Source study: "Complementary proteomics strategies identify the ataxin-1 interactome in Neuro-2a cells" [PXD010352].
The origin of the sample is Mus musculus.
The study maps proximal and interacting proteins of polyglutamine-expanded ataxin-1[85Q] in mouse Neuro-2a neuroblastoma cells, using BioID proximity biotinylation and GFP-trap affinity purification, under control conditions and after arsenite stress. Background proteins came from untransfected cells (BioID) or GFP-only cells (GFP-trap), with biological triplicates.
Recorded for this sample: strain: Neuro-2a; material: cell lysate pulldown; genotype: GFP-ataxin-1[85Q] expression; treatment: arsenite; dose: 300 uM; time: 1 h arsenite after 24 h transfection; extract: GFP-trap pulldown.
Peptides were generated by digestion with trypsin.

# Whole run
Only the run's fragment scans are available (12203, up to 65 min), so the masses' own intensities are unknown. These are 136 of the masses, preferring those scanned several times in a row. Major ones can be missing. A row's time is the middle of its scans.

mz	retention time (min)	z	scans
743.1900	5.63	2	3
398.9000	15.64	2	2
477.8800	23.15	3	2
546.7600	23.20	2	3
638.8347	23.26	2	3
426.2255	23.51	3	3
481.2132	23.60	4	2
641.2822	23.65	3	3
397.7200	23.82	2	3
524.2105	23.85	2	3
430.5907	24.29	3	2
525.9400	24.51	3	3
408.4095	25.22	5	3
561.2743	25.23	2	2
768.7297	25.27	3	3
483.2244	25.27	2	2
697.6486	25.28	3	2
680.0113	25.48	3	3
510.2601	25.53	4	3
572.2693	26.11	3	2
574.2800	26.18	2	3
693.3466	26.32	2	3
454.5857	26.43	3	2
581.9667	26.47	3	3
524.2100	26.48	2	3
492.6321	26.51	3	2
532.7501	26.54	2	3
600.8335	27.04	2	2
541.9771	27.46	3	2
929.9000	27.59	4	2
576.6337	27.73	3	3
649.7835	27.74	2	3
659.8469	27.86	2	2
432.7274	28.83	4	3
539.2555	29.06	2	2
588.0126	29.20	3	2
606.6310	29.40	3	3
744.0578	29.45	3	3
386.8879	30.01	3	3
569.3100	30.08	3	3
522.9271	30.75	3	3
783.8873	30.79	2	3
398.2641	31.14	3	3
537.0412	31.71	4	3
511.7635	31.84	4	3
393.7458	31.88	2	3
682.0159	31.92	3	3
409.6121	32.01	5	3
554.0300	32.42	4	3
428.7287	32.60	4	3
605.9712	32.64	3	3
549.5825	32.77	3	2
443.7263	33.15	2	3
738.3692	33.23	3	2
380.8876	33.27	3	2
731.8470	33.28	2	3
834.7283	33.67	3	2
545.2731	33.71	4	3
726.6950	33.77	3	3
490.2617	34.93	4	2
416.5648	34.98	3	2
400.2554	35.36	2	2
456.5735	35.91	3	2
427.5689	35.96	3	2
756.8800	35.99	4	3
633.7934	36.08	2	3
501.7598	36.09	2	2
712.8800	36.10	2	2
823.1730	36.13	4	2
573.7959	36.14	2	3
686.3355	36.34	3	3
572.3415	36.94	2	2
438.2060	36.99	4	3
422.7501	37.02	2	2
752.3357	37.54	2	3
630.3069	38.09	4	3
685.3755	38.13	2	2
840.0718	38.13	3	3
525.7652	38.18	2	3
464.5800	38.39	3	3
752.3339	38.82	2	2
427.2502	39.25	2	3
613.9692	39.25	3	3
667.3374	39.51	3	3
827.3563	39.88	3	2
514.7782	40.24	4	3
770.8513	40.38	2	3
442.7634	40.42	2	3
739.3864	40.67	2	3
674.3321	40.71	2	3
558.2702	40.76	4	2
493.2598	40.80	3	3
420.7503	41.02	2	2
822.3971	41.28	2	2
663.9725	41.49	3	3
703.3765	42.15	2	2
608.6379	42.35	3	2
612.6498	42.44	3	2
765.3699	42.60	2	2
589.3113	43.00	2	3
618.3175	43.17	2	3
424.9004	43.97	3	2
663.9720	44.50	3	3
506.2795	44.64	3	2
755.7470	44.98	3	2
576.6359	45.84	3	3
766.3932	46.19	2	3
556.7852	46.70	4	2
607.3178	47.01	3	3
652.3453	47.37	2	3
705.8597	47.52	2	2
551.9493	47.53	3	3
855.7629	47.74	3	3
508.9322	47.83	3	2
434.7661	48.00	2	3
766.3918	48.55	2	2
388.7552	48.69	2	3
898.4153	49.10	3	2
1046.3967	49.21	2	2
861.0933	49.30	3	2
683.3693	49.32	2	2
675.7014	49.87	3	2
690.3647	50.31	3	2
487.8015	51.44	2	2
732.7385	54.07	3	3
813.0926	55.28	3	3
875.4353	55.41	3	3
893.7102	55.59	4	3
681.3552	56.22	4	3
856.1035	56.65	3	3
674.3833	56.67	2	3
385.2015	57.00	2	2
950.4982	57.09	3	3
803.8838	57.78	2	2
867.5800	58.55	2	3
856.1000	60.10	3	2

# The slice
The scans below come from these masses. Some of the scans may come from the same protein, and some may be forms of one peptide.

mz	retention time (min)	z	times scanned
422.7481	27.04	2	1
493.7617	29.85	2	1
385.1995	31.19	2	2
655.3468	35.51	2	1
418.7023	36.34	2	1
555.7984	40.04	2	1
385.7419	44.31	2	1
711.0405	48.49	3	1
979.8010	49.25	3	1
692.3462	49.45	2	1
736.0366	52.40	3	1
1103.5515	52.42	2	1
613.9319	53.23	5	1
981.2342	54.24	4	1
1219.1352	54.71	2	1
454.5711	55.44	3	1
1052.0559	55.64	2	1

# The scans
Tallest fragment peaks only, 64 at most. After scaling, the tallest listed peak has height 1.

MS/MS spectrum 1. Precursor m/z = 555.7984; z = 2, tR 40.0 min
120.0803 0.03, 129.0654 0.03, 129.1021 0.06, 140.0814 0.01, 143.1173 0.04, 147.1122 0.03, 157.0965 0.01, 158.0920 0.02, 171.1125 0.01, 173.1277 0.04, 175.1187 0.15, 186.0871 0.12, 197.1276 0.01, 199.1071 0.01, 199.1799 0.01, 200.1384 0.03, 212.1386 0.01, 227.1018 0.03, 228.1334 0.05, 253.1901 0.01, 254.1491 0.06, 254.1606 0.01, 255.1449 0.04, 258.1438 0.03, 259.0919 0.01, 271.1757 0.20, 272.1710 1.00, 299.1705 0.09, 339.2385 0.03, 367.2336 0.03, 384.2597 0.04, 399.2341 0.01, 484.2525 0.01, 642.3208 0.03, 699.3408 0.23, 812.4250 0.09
Marked peaks:
y1+	175.1187
y2+	272.1710
y4+	484.2525
y6+	642.3208
y7+	699.3408
y8+	812.4250
b2+	129.0654
b3+	186.0871
b4+	299.1705
y2-H2O+	254.1606
y2-NH3+	255.1449
a3+	158.0920
a4+	271.1757
internal-GL-CO	143.1173
internal-GL	171.1125
internal-GGL	228.1334
First choice: AGGLLGASPDPR (almost certain, 99%)
Protein: Decreased expression in renal and prostate cancer protein (Derpc, P0CG14)

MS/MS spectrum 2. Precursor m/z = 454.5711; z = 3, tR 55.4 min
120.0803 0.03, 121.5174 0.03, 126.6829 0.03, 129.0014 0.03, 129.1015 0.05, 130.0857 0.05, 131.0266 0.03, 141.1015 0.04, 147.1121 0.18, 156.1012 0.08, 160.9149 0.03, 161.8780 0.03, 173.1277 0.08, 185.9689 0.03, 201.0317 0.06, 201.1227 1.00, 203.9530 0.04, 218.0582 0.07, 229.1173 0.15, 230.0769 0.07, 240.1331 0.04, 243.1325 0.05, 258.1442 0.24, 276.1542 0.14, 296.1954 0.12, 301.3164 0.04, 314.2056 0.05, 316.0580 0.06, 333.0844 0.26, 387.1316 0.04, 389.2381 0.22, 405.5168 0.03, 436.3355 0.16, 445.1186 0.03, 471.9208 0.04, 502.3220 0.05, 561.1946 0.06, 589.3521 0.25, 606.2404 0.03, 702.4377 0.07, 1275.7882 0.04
Marked peaks:
y1+	147.1121
y2+	276.1542
y3+	389.2381
y4+	502.3220
y5+	589.3521
y6+	702.4377
b2+	229.1173
b5+	561.1946
y1-H2O+	129.1015
y1-NH3+	130.0857
y2-H2O+	258.1442
a2+	201.1227
internal-CN	218.0582
internal-ND	230.0769
internal-LE	243.1325
internal-LSL-H2O	296.1954
internal-LSL	314.2056
internal-CND	333.0844
First choice: DICNDVLSLLEK (almost certain, 99%)
Protein: 14-3-3 protein zeta/delta (Ywhaz, P63101)

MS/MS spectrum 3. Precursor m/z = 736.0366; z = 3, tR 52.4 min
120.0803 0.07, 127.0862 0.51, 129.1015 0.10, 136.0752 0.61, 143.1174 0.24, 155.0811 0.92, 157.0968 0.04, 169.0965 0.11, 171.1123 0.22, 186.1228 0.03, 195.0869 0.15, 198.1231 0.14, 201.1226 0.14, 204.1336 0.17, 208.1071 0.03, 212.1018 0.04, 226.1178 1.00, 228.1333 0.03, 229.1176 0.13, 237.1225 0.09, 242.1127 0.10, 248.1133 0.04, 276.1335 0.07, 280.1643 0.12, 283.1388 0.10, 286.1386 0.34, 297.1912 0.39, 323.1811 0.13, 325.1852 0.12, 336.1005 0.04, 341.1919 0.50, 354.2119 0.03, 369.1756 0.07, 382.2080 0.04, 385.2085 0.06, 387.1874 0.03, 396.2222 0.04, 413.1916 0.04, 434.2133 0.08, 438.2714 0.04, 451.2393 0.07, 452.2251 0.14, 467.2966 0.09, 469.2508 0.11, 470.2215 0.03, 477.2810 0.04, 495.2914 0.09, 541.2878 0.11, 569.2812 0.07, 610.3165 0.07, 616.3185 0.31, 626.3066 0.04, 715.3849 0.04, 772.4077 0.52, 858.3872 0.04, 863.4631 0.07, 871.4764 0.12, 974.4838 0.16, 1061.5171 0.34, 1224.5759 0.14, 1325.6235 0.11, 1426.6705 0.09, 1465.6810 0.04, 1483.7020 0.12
Marked peaks:
y2+	204.1336
y3+	341.1919
y4+	469.2508
y5+	616.3185
y6+	715.3849
y7+	772.4077
y8+	871.4764
y9+	974.4838
y10+	1061.5171
y11+	1224.5759
y12+	1325.6235
y13+	1426.6705
y14+	1483.7020
b2+	155.0811
b3+	226.1178
b4+	325.1852
b5+	382.2080
b6+	495.2914
b7+	610.3165
y1-H2O+	129.1015
y2-H2O+	186.1228
y3-H2O+	323.1811
y4-H2O+	451.2393
y4-NH3+	452.2251
y14-H2O+	1465.6810
b3-H2O+	208.1071
b6-H2O+	477.2810
b10-H2O+	863.4631
a2+	127.0862
a3+	198.1231
a4+	297.1912
a5+	354.2119
a6+	467.2966
internal-AV-CO	143.1174
internal-VG	157.0968
internal-PA	169.0965
internal-AV	171.1123
internal-HG	195.0869
internal-ID-CO	201.1226
internal-AVG	228.1333
internal-ID	229.1176
internal-FQ	276.1335
internal-GID	286.1386
internal-VGID	385.2085
internal-DLGT	387.1874
internal-FQH	413.1916
internal-PAVGI	438.2714
imm. F	120.0803
imm. Y	136.0752
First choice: GPAVGIDLGTTYSCVGVFQHGK (almost certain, 99%)
Protein: Heat shock cognate 71 kDa protein (Hspa8, P63017)

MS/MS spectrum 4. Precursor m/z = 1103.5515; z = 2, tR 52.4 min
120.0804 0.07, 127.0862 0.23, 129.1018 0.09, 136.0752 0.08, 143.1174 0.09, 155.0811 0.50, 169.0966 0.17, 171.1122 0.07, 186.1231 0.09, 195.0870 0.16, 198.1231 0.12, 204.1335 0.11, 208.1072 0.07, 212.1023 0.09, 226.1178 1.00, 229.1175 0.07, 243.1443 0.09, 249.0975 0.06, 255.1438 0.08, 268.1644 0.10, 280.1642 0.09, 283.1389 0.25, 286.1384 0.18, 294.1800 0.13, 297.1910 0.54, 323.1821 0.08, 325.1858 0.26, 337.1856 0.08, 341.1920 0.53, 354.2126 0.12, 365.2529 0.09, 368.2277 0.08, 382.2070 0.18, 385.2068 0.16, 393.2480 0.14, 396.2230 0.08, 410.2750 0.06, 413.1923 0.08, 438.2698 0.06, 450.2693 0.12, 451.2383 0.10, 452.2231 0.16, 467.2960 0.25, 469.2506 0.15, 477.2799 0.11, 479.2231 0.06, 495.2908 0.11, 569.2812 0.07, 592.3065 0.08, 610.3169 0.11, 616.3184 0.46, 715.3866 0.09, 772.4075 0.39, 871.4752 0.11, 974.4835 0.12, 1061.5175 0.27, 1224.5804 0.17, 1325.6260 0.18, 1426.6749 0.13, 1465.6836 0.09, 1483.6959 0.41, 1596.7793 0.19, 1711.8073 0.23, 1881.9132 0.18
Same neutral mass as scan 3, in a different charge state and at about the same time. Recurring here: scan 3's y7+, y8+, y9+, y10+, y11+, y12+, y13+ and y14+.
Marked peaks:
y2+	204.1335
y3+	341.1920
y4+	469.2506
y5+	616.3184
y6+	715.3866
y7+	772.4075
y8+	871.4752
y9+	974.4835
y10+	1061.5175
y11+	1224.5804
y12+	1325.6260
y13+	1426.6749
y14+	1483.6959
y15+	1596.7793
y16+	1711.8073
y18+	1881.9132
b2+	155.0811
b3+	226.1178
b4+	325.1858
b5+	382.2070
b6+	495.2908
b7+	610.3169
y1-H2O+	129.1018
y2-H2O+	186.1231
y3-H2O+	323.1821
y4-H2O+	451.2383
y4-NH3+	452.2231
y14-H2O+	1465.6836
b3-H2O+	208.1072
b6-H2O+	477.2799
b7-H2O+	592.3065
a2+	127.0862
a3+	198.1231
a4+	297.1910
a5+	354.2126
a6+	467.2960
internal-AV-CO	143.1174
internal-PA	169.0966
internal-AV	171.1122
internal-HG	195.0870
internal-ID	229.1175
internal-PAV	268.1644
internal-GID	286.1384
internal-VGID	385.2068
internal-FQH	413.1923
internal-PAVGI	438.2698
imm. F	120.0804
imm. Y	136.0752
First choice: GPAVGIDLGTTYSCVGVFQHGK (almost certain, 99%)
Protein: Heat shock cognate 71 kDa protein (Hspa8, P63017)

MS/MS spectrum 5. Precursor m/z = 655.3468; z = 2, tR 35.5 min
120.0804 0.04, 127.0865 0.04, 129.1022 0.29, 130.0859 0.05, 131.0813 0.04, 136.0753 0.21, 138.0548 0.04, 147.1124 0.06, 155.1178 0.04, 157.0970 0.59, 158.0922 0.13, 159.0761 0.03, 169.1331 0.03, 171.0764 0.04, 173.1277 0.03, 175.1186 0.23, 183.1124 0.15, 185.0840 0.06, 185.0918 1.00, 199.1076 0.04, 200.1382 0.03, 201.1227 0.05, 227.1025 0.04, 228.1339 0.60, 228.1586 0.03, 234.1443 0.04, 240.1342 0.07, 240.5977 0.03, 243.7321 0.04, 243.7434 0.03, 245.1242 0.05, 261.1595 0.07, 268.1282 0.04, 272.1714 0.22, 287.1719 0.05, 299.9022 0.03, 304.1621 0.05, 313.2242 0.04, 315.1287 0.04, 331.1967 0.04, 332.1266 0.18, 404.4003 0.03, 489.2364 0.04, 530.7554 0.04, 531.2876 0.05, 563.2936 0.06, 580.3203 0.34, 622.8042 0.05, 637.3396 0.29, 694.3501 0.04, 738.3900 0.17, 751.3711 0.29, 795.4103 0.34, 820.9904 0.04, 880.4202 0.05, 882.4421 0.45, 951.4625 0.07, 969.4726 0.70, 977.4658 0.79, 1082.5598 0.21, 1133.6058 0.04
Marked peaks:
y1+	175.1186
y2+	272.1714
y5+	580.3203
y6+	637.3396
y7+	738.3900
y8+	795.4103
y9+	882.4421
y10+	969.4726
y11+	1082.5598
b3+	228.1339
y1-NH3+	158.0922
y5-NH3+	563.2936
y10-H2O+	951.4625
a3+	200.1382
internal-GV-CO	129.1022
internal-GT-CO	131.0813
internal-GV	157.0970
internal-GT	159.0761
internal-LS-CO	173.1277
internal-LS-H2O	183.1124
internal-LS	201.1227
First choice: AGVLSSGTGPPNPR (almost certain, 99%)
Protein: Decreased expression in renal and prostate cancer protein (Derpc, P0CG14)

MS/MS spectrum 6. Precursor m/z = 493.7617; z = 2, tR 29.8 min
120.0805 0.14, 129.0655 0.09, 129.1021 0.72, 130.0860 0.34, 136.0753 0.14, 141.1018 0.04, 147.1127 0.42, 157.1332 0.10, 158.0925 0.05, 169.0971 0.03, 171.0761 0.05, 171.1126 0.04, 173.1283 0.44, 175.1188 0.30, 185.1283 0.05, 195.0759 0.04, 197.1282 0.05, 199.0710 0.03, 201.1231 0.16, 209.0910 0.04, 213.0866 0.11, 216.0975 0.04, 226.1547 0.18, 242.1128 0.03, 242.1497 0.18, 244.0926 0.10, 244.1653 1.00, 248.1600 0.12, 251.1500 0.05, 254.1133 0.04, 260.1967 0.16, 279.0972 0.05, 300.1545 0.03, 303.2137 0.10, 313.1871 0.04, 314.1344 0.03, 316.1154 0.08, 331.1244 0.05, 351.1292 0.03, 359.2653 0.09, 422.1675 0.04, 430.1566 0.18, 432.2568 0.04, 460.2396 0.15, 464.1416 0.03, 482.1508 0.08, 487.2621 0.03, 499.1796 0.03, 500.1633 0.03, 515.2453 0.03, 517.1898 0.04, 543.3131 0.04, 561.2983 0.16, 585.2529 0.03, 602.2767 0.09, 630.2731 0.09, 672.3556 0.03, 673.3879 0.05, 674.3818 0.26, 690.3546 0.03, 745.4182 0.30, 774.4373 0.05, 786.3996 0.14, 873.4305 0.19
Marked peaks:
y1+	147.1127
y2+	244.1653
y5+	543.3131
y6+	672.3556
y7+	786.3996
y8+	873.4305
b2+	201.1231
b6+	630.2731
y1-H2O+	129.1021
y1-NH3+	130.0860
y2-H2O+	226.1547
a2+	173.1283
a6+	602.2767
internal-EGI	300.1545
internal-EEG	316.1154
internal-SNE	331.1244
internal-NEEG	430.1566
First choice: ISNEEGIPK (almost certain, 99%)
Protein: MAGE family member A13 (Magea13, Q99PA7)

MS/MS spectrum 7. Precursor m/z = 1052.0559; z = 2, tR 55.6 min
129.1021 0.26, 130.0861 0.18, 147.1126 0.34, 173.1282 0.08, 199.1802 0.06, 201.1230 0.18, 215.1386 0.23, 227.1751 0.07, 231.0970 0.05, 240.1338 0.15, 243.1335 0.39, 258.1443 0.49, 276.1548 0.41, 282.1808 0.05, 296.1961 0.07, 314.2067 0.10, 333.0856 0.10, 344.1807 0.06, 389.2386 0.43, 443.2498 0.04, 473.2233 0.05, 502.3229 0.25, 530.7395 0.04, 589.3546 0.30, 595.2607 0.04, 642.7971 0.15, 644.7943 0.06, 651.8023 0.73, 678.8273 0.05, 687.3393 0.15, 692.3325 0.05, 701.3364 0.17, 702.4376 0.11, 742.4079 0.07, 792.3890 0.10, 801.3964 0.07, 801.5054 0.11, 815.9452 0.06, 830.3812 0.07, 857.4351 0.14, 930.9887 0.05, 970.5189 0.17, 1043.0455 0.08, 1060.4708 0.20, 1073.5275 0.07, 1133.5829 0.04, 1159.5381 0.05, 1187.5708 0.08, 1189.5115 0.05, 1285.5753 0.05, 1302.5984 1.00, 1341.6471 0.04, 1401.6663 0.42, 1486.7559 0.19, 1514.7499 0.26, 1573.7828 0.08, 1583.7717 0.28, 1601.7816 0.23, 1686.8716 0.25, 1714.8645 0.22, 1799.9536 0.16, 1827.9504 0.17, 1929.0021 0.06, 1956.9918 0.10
Compared with scan 2, this peptide measures about 741.41 Da heavier. Recurring here: scan 2's y1+, y2+, y3+, y4+, y5+ and y6+. Moved by the same mass: that scan's b2+ to 970.5189 (b8+ here), b5+ to 1302.5984 (b11+ here).
Marked peaks:
y1+	147.1126
y2+	276.1548
y3+	389.2386
y4+	502.3229
y5+	589.3546
y6+	702.4376
y7+	801.5054
y10+	1133.5829
y14++	815.9452
y16++	930.9887
b2+	243.1335
b3+	344.1807
b4+	473.2233
b6+	742.4079
b7+	857.4351
b8+	970.5189
b9+	1073.5275
b10+	1187.5708
b11+	1302.5984
b11++	651.8023
b12+	1401.6663
b12++	701.3364
b13+	1514.7499
b14+	1601.7816
b14++	801.3964
b15+	1714.8645
b16+	1827.9504
b17+	1956.9918
y1-H2O+	129.1021
y1-NH3+	130.0861
y2-H2O+	258.1443
b11-NH3+	1285.5753
b11-H2O++	642.7971
b12-H2O++	692.3325
b14-H2O+	1583.7717
b14-H2O++	792.3890
a2+	215.1386
a13+	1486.7559
a14+	1573.7828
a15+	1686.8716
a16+	1799.9536
a17+	1929.0021
precursor-H2O++	1043.0455
internal-LS-CO	173.1282
internal-LL-CO	199.1802
internal-LS	201.1230
internal-LL	227.1751
internal-ET	231.0970
internal-LSL-H2O	296.1961
internal-LSL	314.2067
internal-CND	333.0856
internal-SLLE	443.2498
First choice: IETELRDICNDVLSLLEK (almost certain, 99%)
Protein: 14-3-3 protein zeta/delta (Ywhaz, P63101)

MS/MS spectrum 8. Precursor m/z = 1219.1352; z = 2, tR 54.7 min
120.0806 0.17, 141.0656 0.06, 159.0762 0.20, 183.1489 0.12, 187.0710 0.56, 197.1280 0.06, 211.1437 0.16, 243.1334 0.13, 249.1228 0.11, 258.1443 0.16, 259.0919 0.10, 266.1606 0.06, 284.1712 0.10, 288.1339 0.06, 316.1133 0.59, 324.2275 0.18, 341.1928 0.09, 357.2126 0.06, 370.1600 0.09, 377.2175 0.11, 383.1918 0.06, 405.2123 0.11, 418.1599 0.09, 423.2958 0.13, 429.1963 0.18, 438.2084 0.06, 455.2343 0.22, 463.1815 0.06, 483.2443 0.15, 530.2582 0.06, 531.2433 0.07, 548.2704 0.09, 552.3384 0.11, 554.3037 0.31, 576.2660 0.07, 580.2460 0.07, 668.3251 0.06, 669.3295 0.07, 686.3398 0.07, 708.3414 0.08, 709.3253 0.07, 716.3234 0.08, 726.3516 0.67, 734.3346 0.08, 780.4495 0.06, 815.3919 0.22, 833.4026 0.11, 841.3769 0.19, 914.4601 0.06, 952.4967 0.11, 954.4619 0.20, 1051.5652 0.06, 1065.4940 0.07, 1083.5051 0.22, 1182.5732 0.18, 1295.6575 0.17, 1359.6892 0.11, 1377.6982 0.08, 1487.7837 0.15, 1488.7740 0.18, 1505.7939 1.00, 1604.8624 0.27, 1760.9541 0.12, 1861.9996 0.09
Marked peaks:
y2+	284.1712
y3+	341.1928
y4+	455.2343
y5+	554.3037
y6+	669.3295
y7+	726.3516
y8+	841.3769
y9+	954.4619
y10+	1083.5051
y11+	1182.5732
y12+	1295.6575
y14+	1505.7939
y15+	1604.8624
y17+	1760.9541
y18+	1861.9996
b2+	187.0710
b3+	316.1133
b4+	429.1963
b5+	576.2660
b7+	734.3346
b8+	833.4026
y2-H2O+	266.1606
y4-NH3+	438.2084
y7-H2O+	708.3414
y7-NH3+	709.3253
y10-H2O+	1065.4940
y14-H2O+	1487.7837
y14-NH3+	1488.7740
b7-H2O+	716.3234
b8-H2O+	815.3919
b9-H2O+	914.4601
a2+	159.0762
a5+	548.2704
internal-PI-CO	183.1489
internal-VP	197.1280
internal-PI	211.1437
internal-EL	243.1334
internal-FT	249.1228
internal-TGV	258.1443
internal-EE	259.0919
internal-PIL	324.2275
internal-TGVV	357.2126
internal-FTGV	405.2123
internal-VPIL	423.2958
internal-PILVE	552.3384
imm. F	120.0806
First choice: GEELFTGVVPILVELDGDVNGHK (almost certain, 99%)
Protein: Green fluorescent protein (GFP, P42212, Aequorea victoria)

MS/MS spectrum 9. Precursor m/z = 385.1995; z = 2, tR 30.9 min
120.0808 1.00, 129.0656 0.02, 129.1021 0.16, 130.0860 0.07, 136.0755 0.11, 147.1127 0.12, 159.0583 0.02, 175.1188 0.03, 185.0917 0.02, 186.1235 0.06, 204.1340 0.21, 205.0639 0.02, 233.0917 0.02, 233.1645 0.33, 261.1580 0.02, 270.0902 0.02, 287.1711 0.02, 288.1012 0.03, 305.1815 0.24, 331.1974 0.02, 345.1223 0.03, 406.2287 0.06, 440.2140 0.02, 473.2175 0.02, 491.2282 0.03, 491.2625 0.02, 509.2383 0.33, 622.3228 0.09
Marked peaks:
y1+	147.1127
y2+	204.1340
y3+	305.1815
y4+	406.2287
y5+	509.2383
y6+	622.3228
b2+	261.1580
y1-H2O+	129.1021
y1-NH3+	130.0860
y2-H2O+	186.1235
y3-H2O+	287.1711
y5-H2O+	491.2282
a2+	233.1645
internal-CT	205.0639
imm. F	120.0808
First choice: FICTTGK (almost certain, 99%)
Protein: Green fluorescent protein (GFP, P42212, Aequorea victoria)

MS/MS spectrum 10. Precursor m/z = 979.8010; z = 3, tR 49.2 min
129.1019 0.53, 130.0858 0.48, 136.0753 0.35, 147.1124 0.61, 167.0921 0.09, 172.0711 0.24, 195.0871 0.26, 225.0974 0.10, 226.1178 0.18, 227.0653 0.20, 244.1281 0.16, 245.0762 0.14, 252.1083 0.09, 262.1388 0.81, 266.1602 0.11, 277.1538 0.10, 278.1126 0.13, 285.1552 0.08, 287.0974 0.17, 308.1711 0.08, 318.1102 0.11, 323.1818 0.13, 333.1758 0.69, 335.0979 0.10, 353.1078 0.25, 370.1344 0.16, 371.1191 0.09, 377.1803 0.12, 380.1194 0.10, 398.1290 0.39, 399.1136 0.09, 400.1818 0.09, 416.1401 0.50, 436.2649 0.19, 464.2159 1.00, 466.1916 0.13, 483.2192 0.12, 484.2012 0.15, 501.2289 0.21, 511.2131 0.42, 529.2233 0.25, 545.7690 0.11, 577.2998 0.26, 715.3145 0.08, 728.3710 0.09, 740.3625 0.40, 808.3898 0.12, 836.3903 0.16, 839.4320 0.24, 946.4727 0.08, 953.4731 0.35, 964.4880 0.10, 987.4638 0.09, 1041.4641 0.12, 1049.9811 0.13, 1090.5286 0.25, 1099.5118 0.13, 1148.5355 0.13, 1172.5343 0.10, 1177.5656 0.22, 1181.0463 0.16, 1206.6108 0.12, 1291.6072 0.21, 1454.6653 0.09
Marked peaks:
y1+	147.1124
y2+	262.1388
y3+	333.1758
y3++	167.0921
y4+	464.2159
y5+	577.2998
y6+	740.3625
y7+	839.4320
y8+	953.4731
y9+	1090.5286
y9++	545.7690
y10+	1177.5656
y11+	1291.6072
y12+	1454.6653
y19++	1148.5355
b2+	245.0762
b4+	416.1401
b5+	529.2233
b8+	836.3903
b9+	964.4880
b11+	1206.6108
b18++	1049.9811
b19++	1099.5118
b20++	1181.0463
y1-H2O+	129.1019
y1-NH3+	130.0858
y2-H2O+	244.1281
b2-H2O+	227.0653
b4-H2O+	398.1290
b4-NH3+	399.1136
b5-H2O+	511.2131
b9-H2O+	946.4727
b18-NH3++	1041.4641
b20-NH3++	1172.5343
a5+	501.2289
a8+	808.3898
internal-GN	172.0711
internal-GH	195.0871
internal-SH	225.0974
internal-HN	252.1083
internal-HK	266.1602
internal-YI	277.1538
internal-YN	278.1126
internal-GNI	285.1552
internal-DGN	287.0974
internal-LGH	308.1711
internal-MAD	318.1102
internal-GHK	323.1818
internal-NVY	377.1803
internal-DGNI	400.1818
internal-LGHK	436.2649
imm. Y	136.0753
First choice: EDGNILGHKLEYNYNSHNVYIMADK (almost certain, 99%)
Protein: Green fluorescent protein (GFP, P42212, Aequorea victoria)

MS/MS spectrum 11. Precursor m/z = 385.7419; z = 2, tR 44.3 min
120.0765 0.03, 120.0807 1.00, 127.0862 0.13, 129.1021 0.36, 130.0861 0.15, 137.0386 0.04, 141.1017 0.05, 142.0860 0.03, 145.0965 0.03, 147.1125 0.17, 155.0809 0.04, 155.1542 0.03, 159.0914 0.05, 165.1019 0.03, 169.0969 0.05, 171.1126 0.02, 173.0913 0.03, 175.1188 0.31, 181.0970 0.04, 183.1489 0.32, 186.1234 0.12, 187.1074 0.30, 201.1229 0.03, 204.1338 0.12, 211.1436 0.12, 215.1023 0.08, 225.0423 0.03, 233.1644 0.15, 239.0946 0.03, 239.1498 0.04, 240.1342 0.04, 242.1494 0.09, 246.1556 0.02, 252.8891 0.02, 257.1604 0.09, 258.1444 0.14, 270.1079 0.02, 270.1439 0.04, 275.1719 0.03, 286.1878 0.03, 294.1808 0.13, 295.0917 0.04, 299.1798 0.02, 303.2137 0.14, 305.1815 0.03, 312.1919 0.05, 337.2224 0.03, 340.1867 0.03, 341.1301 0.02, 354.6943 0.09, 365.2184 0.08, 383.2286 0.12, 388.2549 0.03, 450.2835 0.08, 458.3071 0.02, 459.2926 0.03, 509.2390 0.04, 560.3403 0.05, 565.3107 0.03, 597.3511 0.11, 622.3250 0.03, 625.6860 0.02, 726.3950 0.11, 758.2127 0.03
Marked peaks:
y1+	147.1125
y2+	275.1719
y3+	388.2549
b2+	169.0969
b3+	270.1439
b4+	383.2286
y1-H2O+	129.1021
y1-NH3+	130.0861
y2-H2O+	257.1604
y2-NH3+	258.1444
b4-H2O+	365.2184
a2+	141.1017
a3+	242.1494
First choice: APTLLQK (more likely than not, 80%); else PITAQLK (less likely, 15%)
More than one sequence is compatible with the scan.
Protein: Folliculin-interacting protein 2 (Fnip2, Q80TD3), if the peptide is right

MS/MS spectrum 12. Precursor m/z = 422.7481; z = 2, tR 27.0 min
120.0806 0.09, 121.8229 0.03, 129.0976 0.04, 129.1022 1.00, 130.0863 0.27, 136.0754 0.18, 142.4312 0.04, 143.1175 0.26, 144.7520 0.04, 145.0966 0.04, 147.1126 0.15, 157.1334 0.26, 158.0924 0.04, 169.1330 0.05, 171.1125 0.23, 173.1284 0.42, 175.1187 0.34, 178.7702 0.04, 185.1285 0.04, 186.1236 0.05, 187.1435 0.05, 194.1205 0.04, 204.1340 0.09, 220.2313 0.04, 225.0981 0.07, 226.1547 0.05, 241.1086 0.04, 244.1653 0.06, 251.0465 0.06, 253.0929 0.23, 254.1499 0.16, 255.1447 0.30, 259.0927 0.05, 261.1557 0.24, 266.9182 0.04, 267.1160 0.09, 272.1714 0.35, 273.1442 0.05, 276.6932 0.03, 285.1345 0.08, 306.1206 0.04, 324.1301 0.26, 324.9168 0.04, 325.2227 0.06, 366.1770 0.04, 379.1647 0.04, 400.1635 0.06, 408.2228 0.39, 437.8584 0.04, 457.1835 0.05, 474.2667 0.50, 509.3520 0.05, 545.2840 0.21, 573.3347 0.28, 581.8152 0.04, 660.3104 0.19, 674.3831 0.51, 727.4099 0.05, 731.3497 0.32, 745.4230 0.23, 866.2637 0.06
Marked peaks:
y1+	175.1187
y2+	272.1714
y4+	474.2667
y6+	674.3831
b2+	171.1125
y1-NH3+	158.0924
y2-NH3+	255.1447
a2+	143.1175
First choice: LGLSTTPR (highly likely, 90%)
Protein: Ras and Rab interactor 3 (Rin3, P59729)
Probably mixed in: LADHFGGK [z=2] - y1+ 147.1126, b2+ 185.1285, y2+ 204.1340, y3+ 261.1557, y4+ 408.2228, y5+ 545.2840, y6+ 660.3104, y7+ 731.3497

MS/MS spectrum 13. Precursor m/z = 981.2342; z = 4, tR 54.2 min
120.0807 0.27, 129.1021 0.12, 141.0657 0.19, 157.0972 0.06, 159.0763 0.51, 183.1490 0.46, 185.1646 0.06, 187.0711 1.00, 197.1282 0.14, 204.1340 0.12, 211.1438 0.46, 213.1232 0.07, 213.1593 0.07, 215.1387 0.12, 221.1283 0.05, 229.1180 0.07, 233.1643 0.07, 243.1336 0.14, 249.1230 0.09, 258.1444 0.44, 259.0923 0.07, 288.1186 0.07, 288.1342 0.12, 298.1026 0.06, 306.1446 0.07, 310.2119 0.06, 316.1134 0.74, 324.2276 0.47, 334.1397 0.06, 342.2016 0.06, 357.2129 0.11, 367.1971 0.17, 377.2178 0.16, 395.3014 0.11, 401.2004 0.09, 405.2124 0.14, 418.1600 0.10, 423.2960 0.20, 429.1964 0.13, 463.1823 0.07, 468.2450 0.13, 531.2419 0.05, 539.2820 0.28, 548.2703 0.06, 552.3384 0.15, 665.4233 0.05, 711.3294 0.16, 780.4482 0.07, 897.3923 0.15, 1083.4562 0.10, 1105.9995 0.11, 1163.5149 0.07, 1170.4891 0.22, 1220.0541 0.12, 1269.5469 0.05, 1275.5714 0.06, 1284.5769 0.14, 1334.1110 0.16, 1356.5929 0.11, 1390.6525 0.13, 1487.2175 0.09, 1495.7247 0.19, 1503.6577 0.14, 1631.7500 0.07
Against scan 8, the neutral mass is about 1484.65 Da heavier. Shared peaks include scan 8's b2+, b3+ and b4+.
Marked peaks:
y2+	204.1340
y3+	367.1971
y4+	468.2450
y5+	539.2820
y7+	711.3294
y9+	897.3923
y11+	1083.4562
y12+	1170.4891
y13+	1269.5469
y14+	1356.5929
y15+	1503.6577
y16+	1631.7500
y22++	1105.9995
y23++	1163.5149
y24++	1220.0541
y25++	1284.5769
y26++	1334.1110
y27++	1390.6525
y29++	1495.7247
b2+	187.0711
b3+	316.1134
b4+	429.1964
y1-H2O+	129.1021
y25-H2O++	1275.5714
y29-NH3++	1487.2175
b3-H2O+	298.1026
a2+	159.0763
a3+	288.1186
a4+	401.2004
internal-GV	157.0972
internal-PI-CO	183.1490
internal-LV-CO	185.1646
internal-VP	197.1282
internal-PI	211.1438
internal-LV	213.1593
internal-EL-CO	215.1387
internal-FT-CO	221.1283
internal-VE	229.1180
internal-EL	243.1336
internal-FT	249.1230
internal-TGV	258.1444
internal-EE	259.0923
internal-FTG-H2O	288.1342
internal-FTG	306.1446
internal-VPI	310.2119
internal-PIL	324.2276
internal-LVE	342.2016
internal-TGVV	357.2129
internal-FTGV	405.2124
internal-VPIL	423.2960
internal-PILVE	552.3384
internal-PILVEL	665.4233
imm. F	120.0807
First choice: GEELFTGVVPILVELDGDVNGHKFSVSGEGEGDATYGK (almost certain, 99%)
Protein: Green fluorescent protein (GFP, P42212, Aequorea victoria)

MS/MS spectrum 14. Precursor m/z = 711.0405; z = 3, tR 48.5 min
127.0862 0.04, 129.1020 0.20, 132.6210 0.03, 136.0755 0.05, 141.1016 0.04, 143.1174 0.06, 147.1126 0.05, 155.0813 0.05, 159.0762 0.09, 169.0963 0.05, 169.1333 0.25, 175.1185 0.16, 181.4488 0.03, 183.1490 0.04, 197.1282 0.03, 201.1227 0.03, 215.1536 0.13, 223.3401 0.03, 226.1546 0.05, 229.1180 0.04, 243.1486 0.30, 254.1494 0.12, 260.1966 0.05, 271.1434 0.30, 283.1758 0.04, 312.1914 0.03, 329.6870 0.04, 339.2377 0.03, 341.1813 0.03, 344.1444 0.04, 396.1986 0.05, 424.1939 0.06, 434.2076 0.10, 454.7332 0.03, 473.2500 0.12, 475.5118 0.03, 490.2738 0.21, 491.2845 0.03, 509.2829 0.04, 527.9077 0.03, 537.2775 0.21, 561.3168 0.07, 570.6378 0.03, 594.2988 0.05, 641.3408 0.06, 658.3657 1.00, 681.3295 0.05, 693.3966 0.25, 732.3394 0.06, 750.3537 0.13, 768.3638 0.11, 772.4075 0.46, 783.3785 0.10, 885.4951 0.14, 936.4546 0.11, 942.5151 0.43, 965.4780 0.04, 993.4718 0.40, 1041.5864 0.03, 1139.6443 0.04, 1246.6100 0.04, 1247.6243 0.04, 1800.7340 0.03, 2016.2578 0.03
Marked peaks:
y1+	175.1185
y4+	490.2738
y5+	561.3168
y6+	658.3657
y6++	329.6870
y7+	772.4075
y8+	885.4951
y9+	942.5151
y10+	1041.5864
b2+	159.0762
b5+	424.1939
b6+	537.2775
b7+	594.2988
b8+	681.3295
b9+	768.3638
b11+	936.4546
b12+	993.4718
b15+	1246.6100
y4-NH3+	473.2500
y6-NH3+	641.3408
b9-H2O+	750.3537
a5+	396.1986
a6+	509.2829
a12+	965.4780
internal-GP-CO	127.0862
internal-PA-CO	141.1016
internal-GP	155.0813
internal-PA	169.0963
internal-PV-CO	169.1333
internal-PV	197.1282
internal-GPV	254.1494
b15+ isotope	1247.6243
First choice: SAAGHLGSSPAGPVGINPAPFAR (almost certain, 99%)
Protein: Decreased expression in renal and prostate cancer protein (Derpc, P0CG14)

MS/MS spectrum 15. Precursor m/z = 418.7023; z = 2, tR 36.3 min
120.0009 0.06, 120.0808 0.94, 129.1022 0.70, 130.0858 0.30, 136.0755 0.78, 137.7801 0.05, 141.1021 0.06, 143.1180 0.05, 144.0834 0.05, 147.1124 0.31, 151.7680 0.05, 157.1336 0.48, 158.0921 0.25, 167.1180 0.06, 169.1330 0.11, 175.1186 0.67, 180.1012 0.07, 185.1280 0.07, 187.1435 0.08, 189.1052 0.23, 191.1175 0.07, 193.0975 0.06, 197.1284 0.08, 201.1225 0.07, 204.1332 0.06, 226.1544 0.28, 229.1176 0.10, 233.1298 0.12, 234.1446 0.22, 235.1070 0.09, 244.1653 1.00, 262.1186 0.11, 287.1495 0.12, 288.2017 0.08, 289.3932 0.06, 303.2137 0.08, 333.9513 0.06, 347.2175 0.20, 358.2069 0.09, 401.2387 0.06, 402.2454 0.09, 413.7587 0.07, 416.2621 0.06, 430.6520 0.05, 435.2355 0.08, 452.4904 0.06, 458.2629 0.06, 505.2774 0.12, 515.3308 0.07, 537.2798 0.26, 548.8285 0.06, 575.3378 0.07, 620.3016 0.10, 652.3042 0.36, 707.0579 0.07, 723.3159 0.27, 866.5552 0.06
Marked peaks:
y1+	147.1124
y2+	244.1653
y3+	358.2069
y4+	505.2774
y5+	620.3016
y6+	723.3159
y1-H2O+	129.1022
y1-NH3+	130.0858
y2-H2O+	226.1544
a2+	189.1052
imm. F	120.0808
First choice: LCDFNPK (almost certain, 99%)
Protein: Clathrin light chain B (Cltb, Q6IRU5) (or a close relative)

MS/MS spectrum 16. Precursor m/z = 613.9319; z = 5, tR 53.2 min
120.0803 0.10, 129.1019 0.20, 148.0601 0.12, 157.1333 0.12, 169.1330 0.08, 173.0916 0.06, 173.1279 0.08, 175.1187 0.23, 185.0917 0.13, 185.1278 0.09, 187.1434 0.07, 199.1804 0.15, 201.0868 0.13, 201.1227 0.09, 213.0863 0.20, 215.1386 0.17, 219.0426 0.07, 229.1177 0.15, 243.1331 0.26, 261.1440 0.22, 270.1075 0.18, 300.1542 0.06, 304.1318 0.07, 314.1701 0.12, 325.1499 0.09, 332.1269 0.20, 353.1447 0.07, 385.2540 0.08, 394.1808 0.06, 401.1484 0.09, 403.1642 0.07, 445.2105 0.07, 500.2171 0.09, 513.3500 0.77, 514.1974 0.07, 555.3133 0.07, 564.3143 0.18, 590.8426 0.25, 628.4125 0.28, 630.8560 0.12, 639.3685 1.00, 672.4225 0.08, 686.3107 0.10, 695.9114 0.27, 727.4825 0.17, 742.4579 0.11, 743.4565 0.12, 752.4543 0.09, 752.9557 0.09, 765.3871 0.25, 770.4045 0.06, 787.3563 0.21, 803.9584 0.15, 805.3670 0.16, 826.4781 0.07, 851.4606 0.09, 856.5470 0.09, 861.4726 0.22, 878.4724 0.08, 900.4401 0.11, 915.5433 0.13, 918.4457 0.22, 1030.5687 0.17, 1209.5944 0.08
Marked peaks:
y1+	175.1187
y3+	385.2540
y4+	513.3500
y7+	826.4781
y10++	590.8426
y11++	639.3685
y12++	695.9114
y13++	752.4543
y14++	803.9584
y15++	861.4726
b9+	805.3670
b10+	918.4457
y11-NH3++	630.8560
b8-H2O+	686.3107
b9-H2O+	787.3563
b9-H2O++	394.1808
b10-H2O+	900.4401
internal-AL-CO	157.1333
internal-EA-CO	173.0916
internal-AL	185.1278
internal-TL-CO	187.1434
internal-EA	201.0868
internal-LD-CO	201.1227
internal-TL	215.1386
internal-DC	219.0426
internal-LD	229.1177
internal-LE	243.1331
internal-ALD	300.1542
internal-LEA	314.1701
internal-LDC	332.1269
internal-ALDC	403.1642
internal-LDCI	445.2105
y13++ isotope	752.9557
First choice: KDGSASGTTLLEALDCILPPTRPTDKPLR (highly likely, 90%)
Protein: Elongation factor 1-alpha 1 (Eef1a1, P10126)

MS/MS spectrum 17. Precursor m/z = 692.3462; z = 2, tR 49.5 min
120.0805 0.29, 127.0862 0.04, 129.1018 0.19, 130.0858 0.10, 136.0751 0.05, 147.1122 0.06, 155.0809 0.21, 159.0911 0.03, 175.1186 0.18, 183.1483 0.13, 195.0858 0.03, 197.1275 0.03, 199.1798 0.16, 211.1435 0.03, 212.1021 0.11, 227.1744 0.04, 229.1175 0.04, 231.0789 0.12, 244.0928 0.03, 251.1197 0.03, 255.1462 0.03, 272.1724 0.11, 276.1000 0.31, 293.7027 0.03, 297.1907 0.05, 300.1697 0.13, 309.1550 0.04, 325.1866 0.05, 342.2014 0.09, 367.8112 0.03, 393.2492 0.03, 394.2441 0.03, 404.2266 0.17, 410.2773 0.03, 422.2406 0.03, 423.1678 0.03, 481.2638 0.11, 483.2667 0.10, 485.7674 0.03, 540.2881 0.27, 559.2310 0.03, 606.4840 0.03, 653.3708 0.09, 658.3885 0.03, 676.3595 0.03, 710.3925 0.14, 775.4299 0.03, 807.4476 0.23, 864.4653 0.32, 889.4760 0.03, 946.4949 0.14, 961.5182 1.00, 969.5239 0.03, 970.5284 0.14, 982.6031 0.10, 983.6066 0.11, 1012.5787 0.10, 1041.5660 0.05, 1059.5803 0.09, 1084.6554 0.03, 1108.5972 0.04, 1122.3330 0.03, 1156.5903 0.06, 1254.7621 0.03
Marked peaks:
y1+	175.1186
y2+	272.1724
y4+	483.2667
y5+	540.2881
y6+	653.3708
y7+	710.3925
y8+	807.4476
y8++	404.2266
y9+	864.4653
y10+	961.5182
y10++	481.2638
y11+	1108.5972
b3+	276.1000
b4+	423.1678
y2-NH3+	255.1462
b6-H2O+	559.2310
internal-PG-CO	127.0862
internal-PG	155.0809
internal-PNP	309.1550
internal-PGPGL	422.2406
imm. F	120.0805
First choice: SGMFPGPGLGPNPR (almost certain, 99%)
Protein: Decreased expression in renal and prostate cancer protein (Derpc, P0CG14)
Probably mixed in: GGPILGNVTISAER [z=2] - b3+ 212.1021, b4+ 325.1866, y6+ 676.3595, y7+ 775.4299, y8+ 889.4760, y9+ 946.4949, y10+ 1059.5803

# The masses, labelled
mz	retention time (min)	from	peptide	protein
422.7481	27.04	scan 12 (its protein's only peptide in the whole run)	LGLSTTPR	Rin3 (rests on one peptide)
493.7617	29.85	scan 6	ISNEEGIPK	Magea13
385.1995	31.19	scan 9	FICTTGK	GFP
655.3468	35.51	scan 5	AGVLSSGTGPPNPR	Derpc
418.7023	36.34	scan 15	LCDFNPK	Cltb (or a close relative)
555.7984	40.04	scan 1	AGGLLGASPDPR	Derpc
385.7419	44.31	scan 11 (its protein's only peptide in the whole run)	APTLLQK (uncertain)	Fnip2, if the peptide is right (rests on one peptide)
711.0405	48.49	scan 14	SAAGHLGSSPAGPVGINPAPFAR	Derpc
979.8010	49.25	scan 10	EDGNILGHKLEYNYNSHNVYIMADK	GFP
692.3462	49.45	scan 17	SGMFPGPGLGPNPR	Derpc
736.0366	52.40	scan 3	GPAVGIDLGTTYSCVGVFQHGK	Hspa8
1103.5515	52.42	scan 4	GPAVGIDLGTTYSCVGVFQHGK	Hspa8
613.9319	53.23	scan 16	KDGSASGTTLLEALDCILPPTRPTDKPLR	Eef1a1
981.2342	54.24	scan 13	GEELFTGVVPILVELDGDVNGHKFSVSGEGEGDATYGK	GFP
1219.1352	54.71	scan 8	GEELFTGVVPILVELDGDVNGHK	GFP
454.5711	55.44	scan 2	DICNDVLSLLEK	Ywhaz
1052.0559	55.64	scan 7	IETELRDICNDVLSLLEK	Ywhaz

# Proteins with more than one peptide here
- Scans 1, 5, 14 and 17: 4 peptides of Decreased expression in renal and prostate cancer protein (Derpc, P0CG14). These scans cover residues 153-164, 179-192, 217-230 and 453-475 of its 533 residues.
- Scans 2 and 7: 2 peptides of 14-3-3 protein zeta/delta (Ywhaz, P63101). These scans cover residues 86-103 of its 245 residues.
- Scans 8, 9, 10 and 13: 4 peptides of Green fluorescent protein (GFP, P42212, Aequorea victoria). These scans cover residues 4-41, 46-52 and 132-156 of its 238 residues.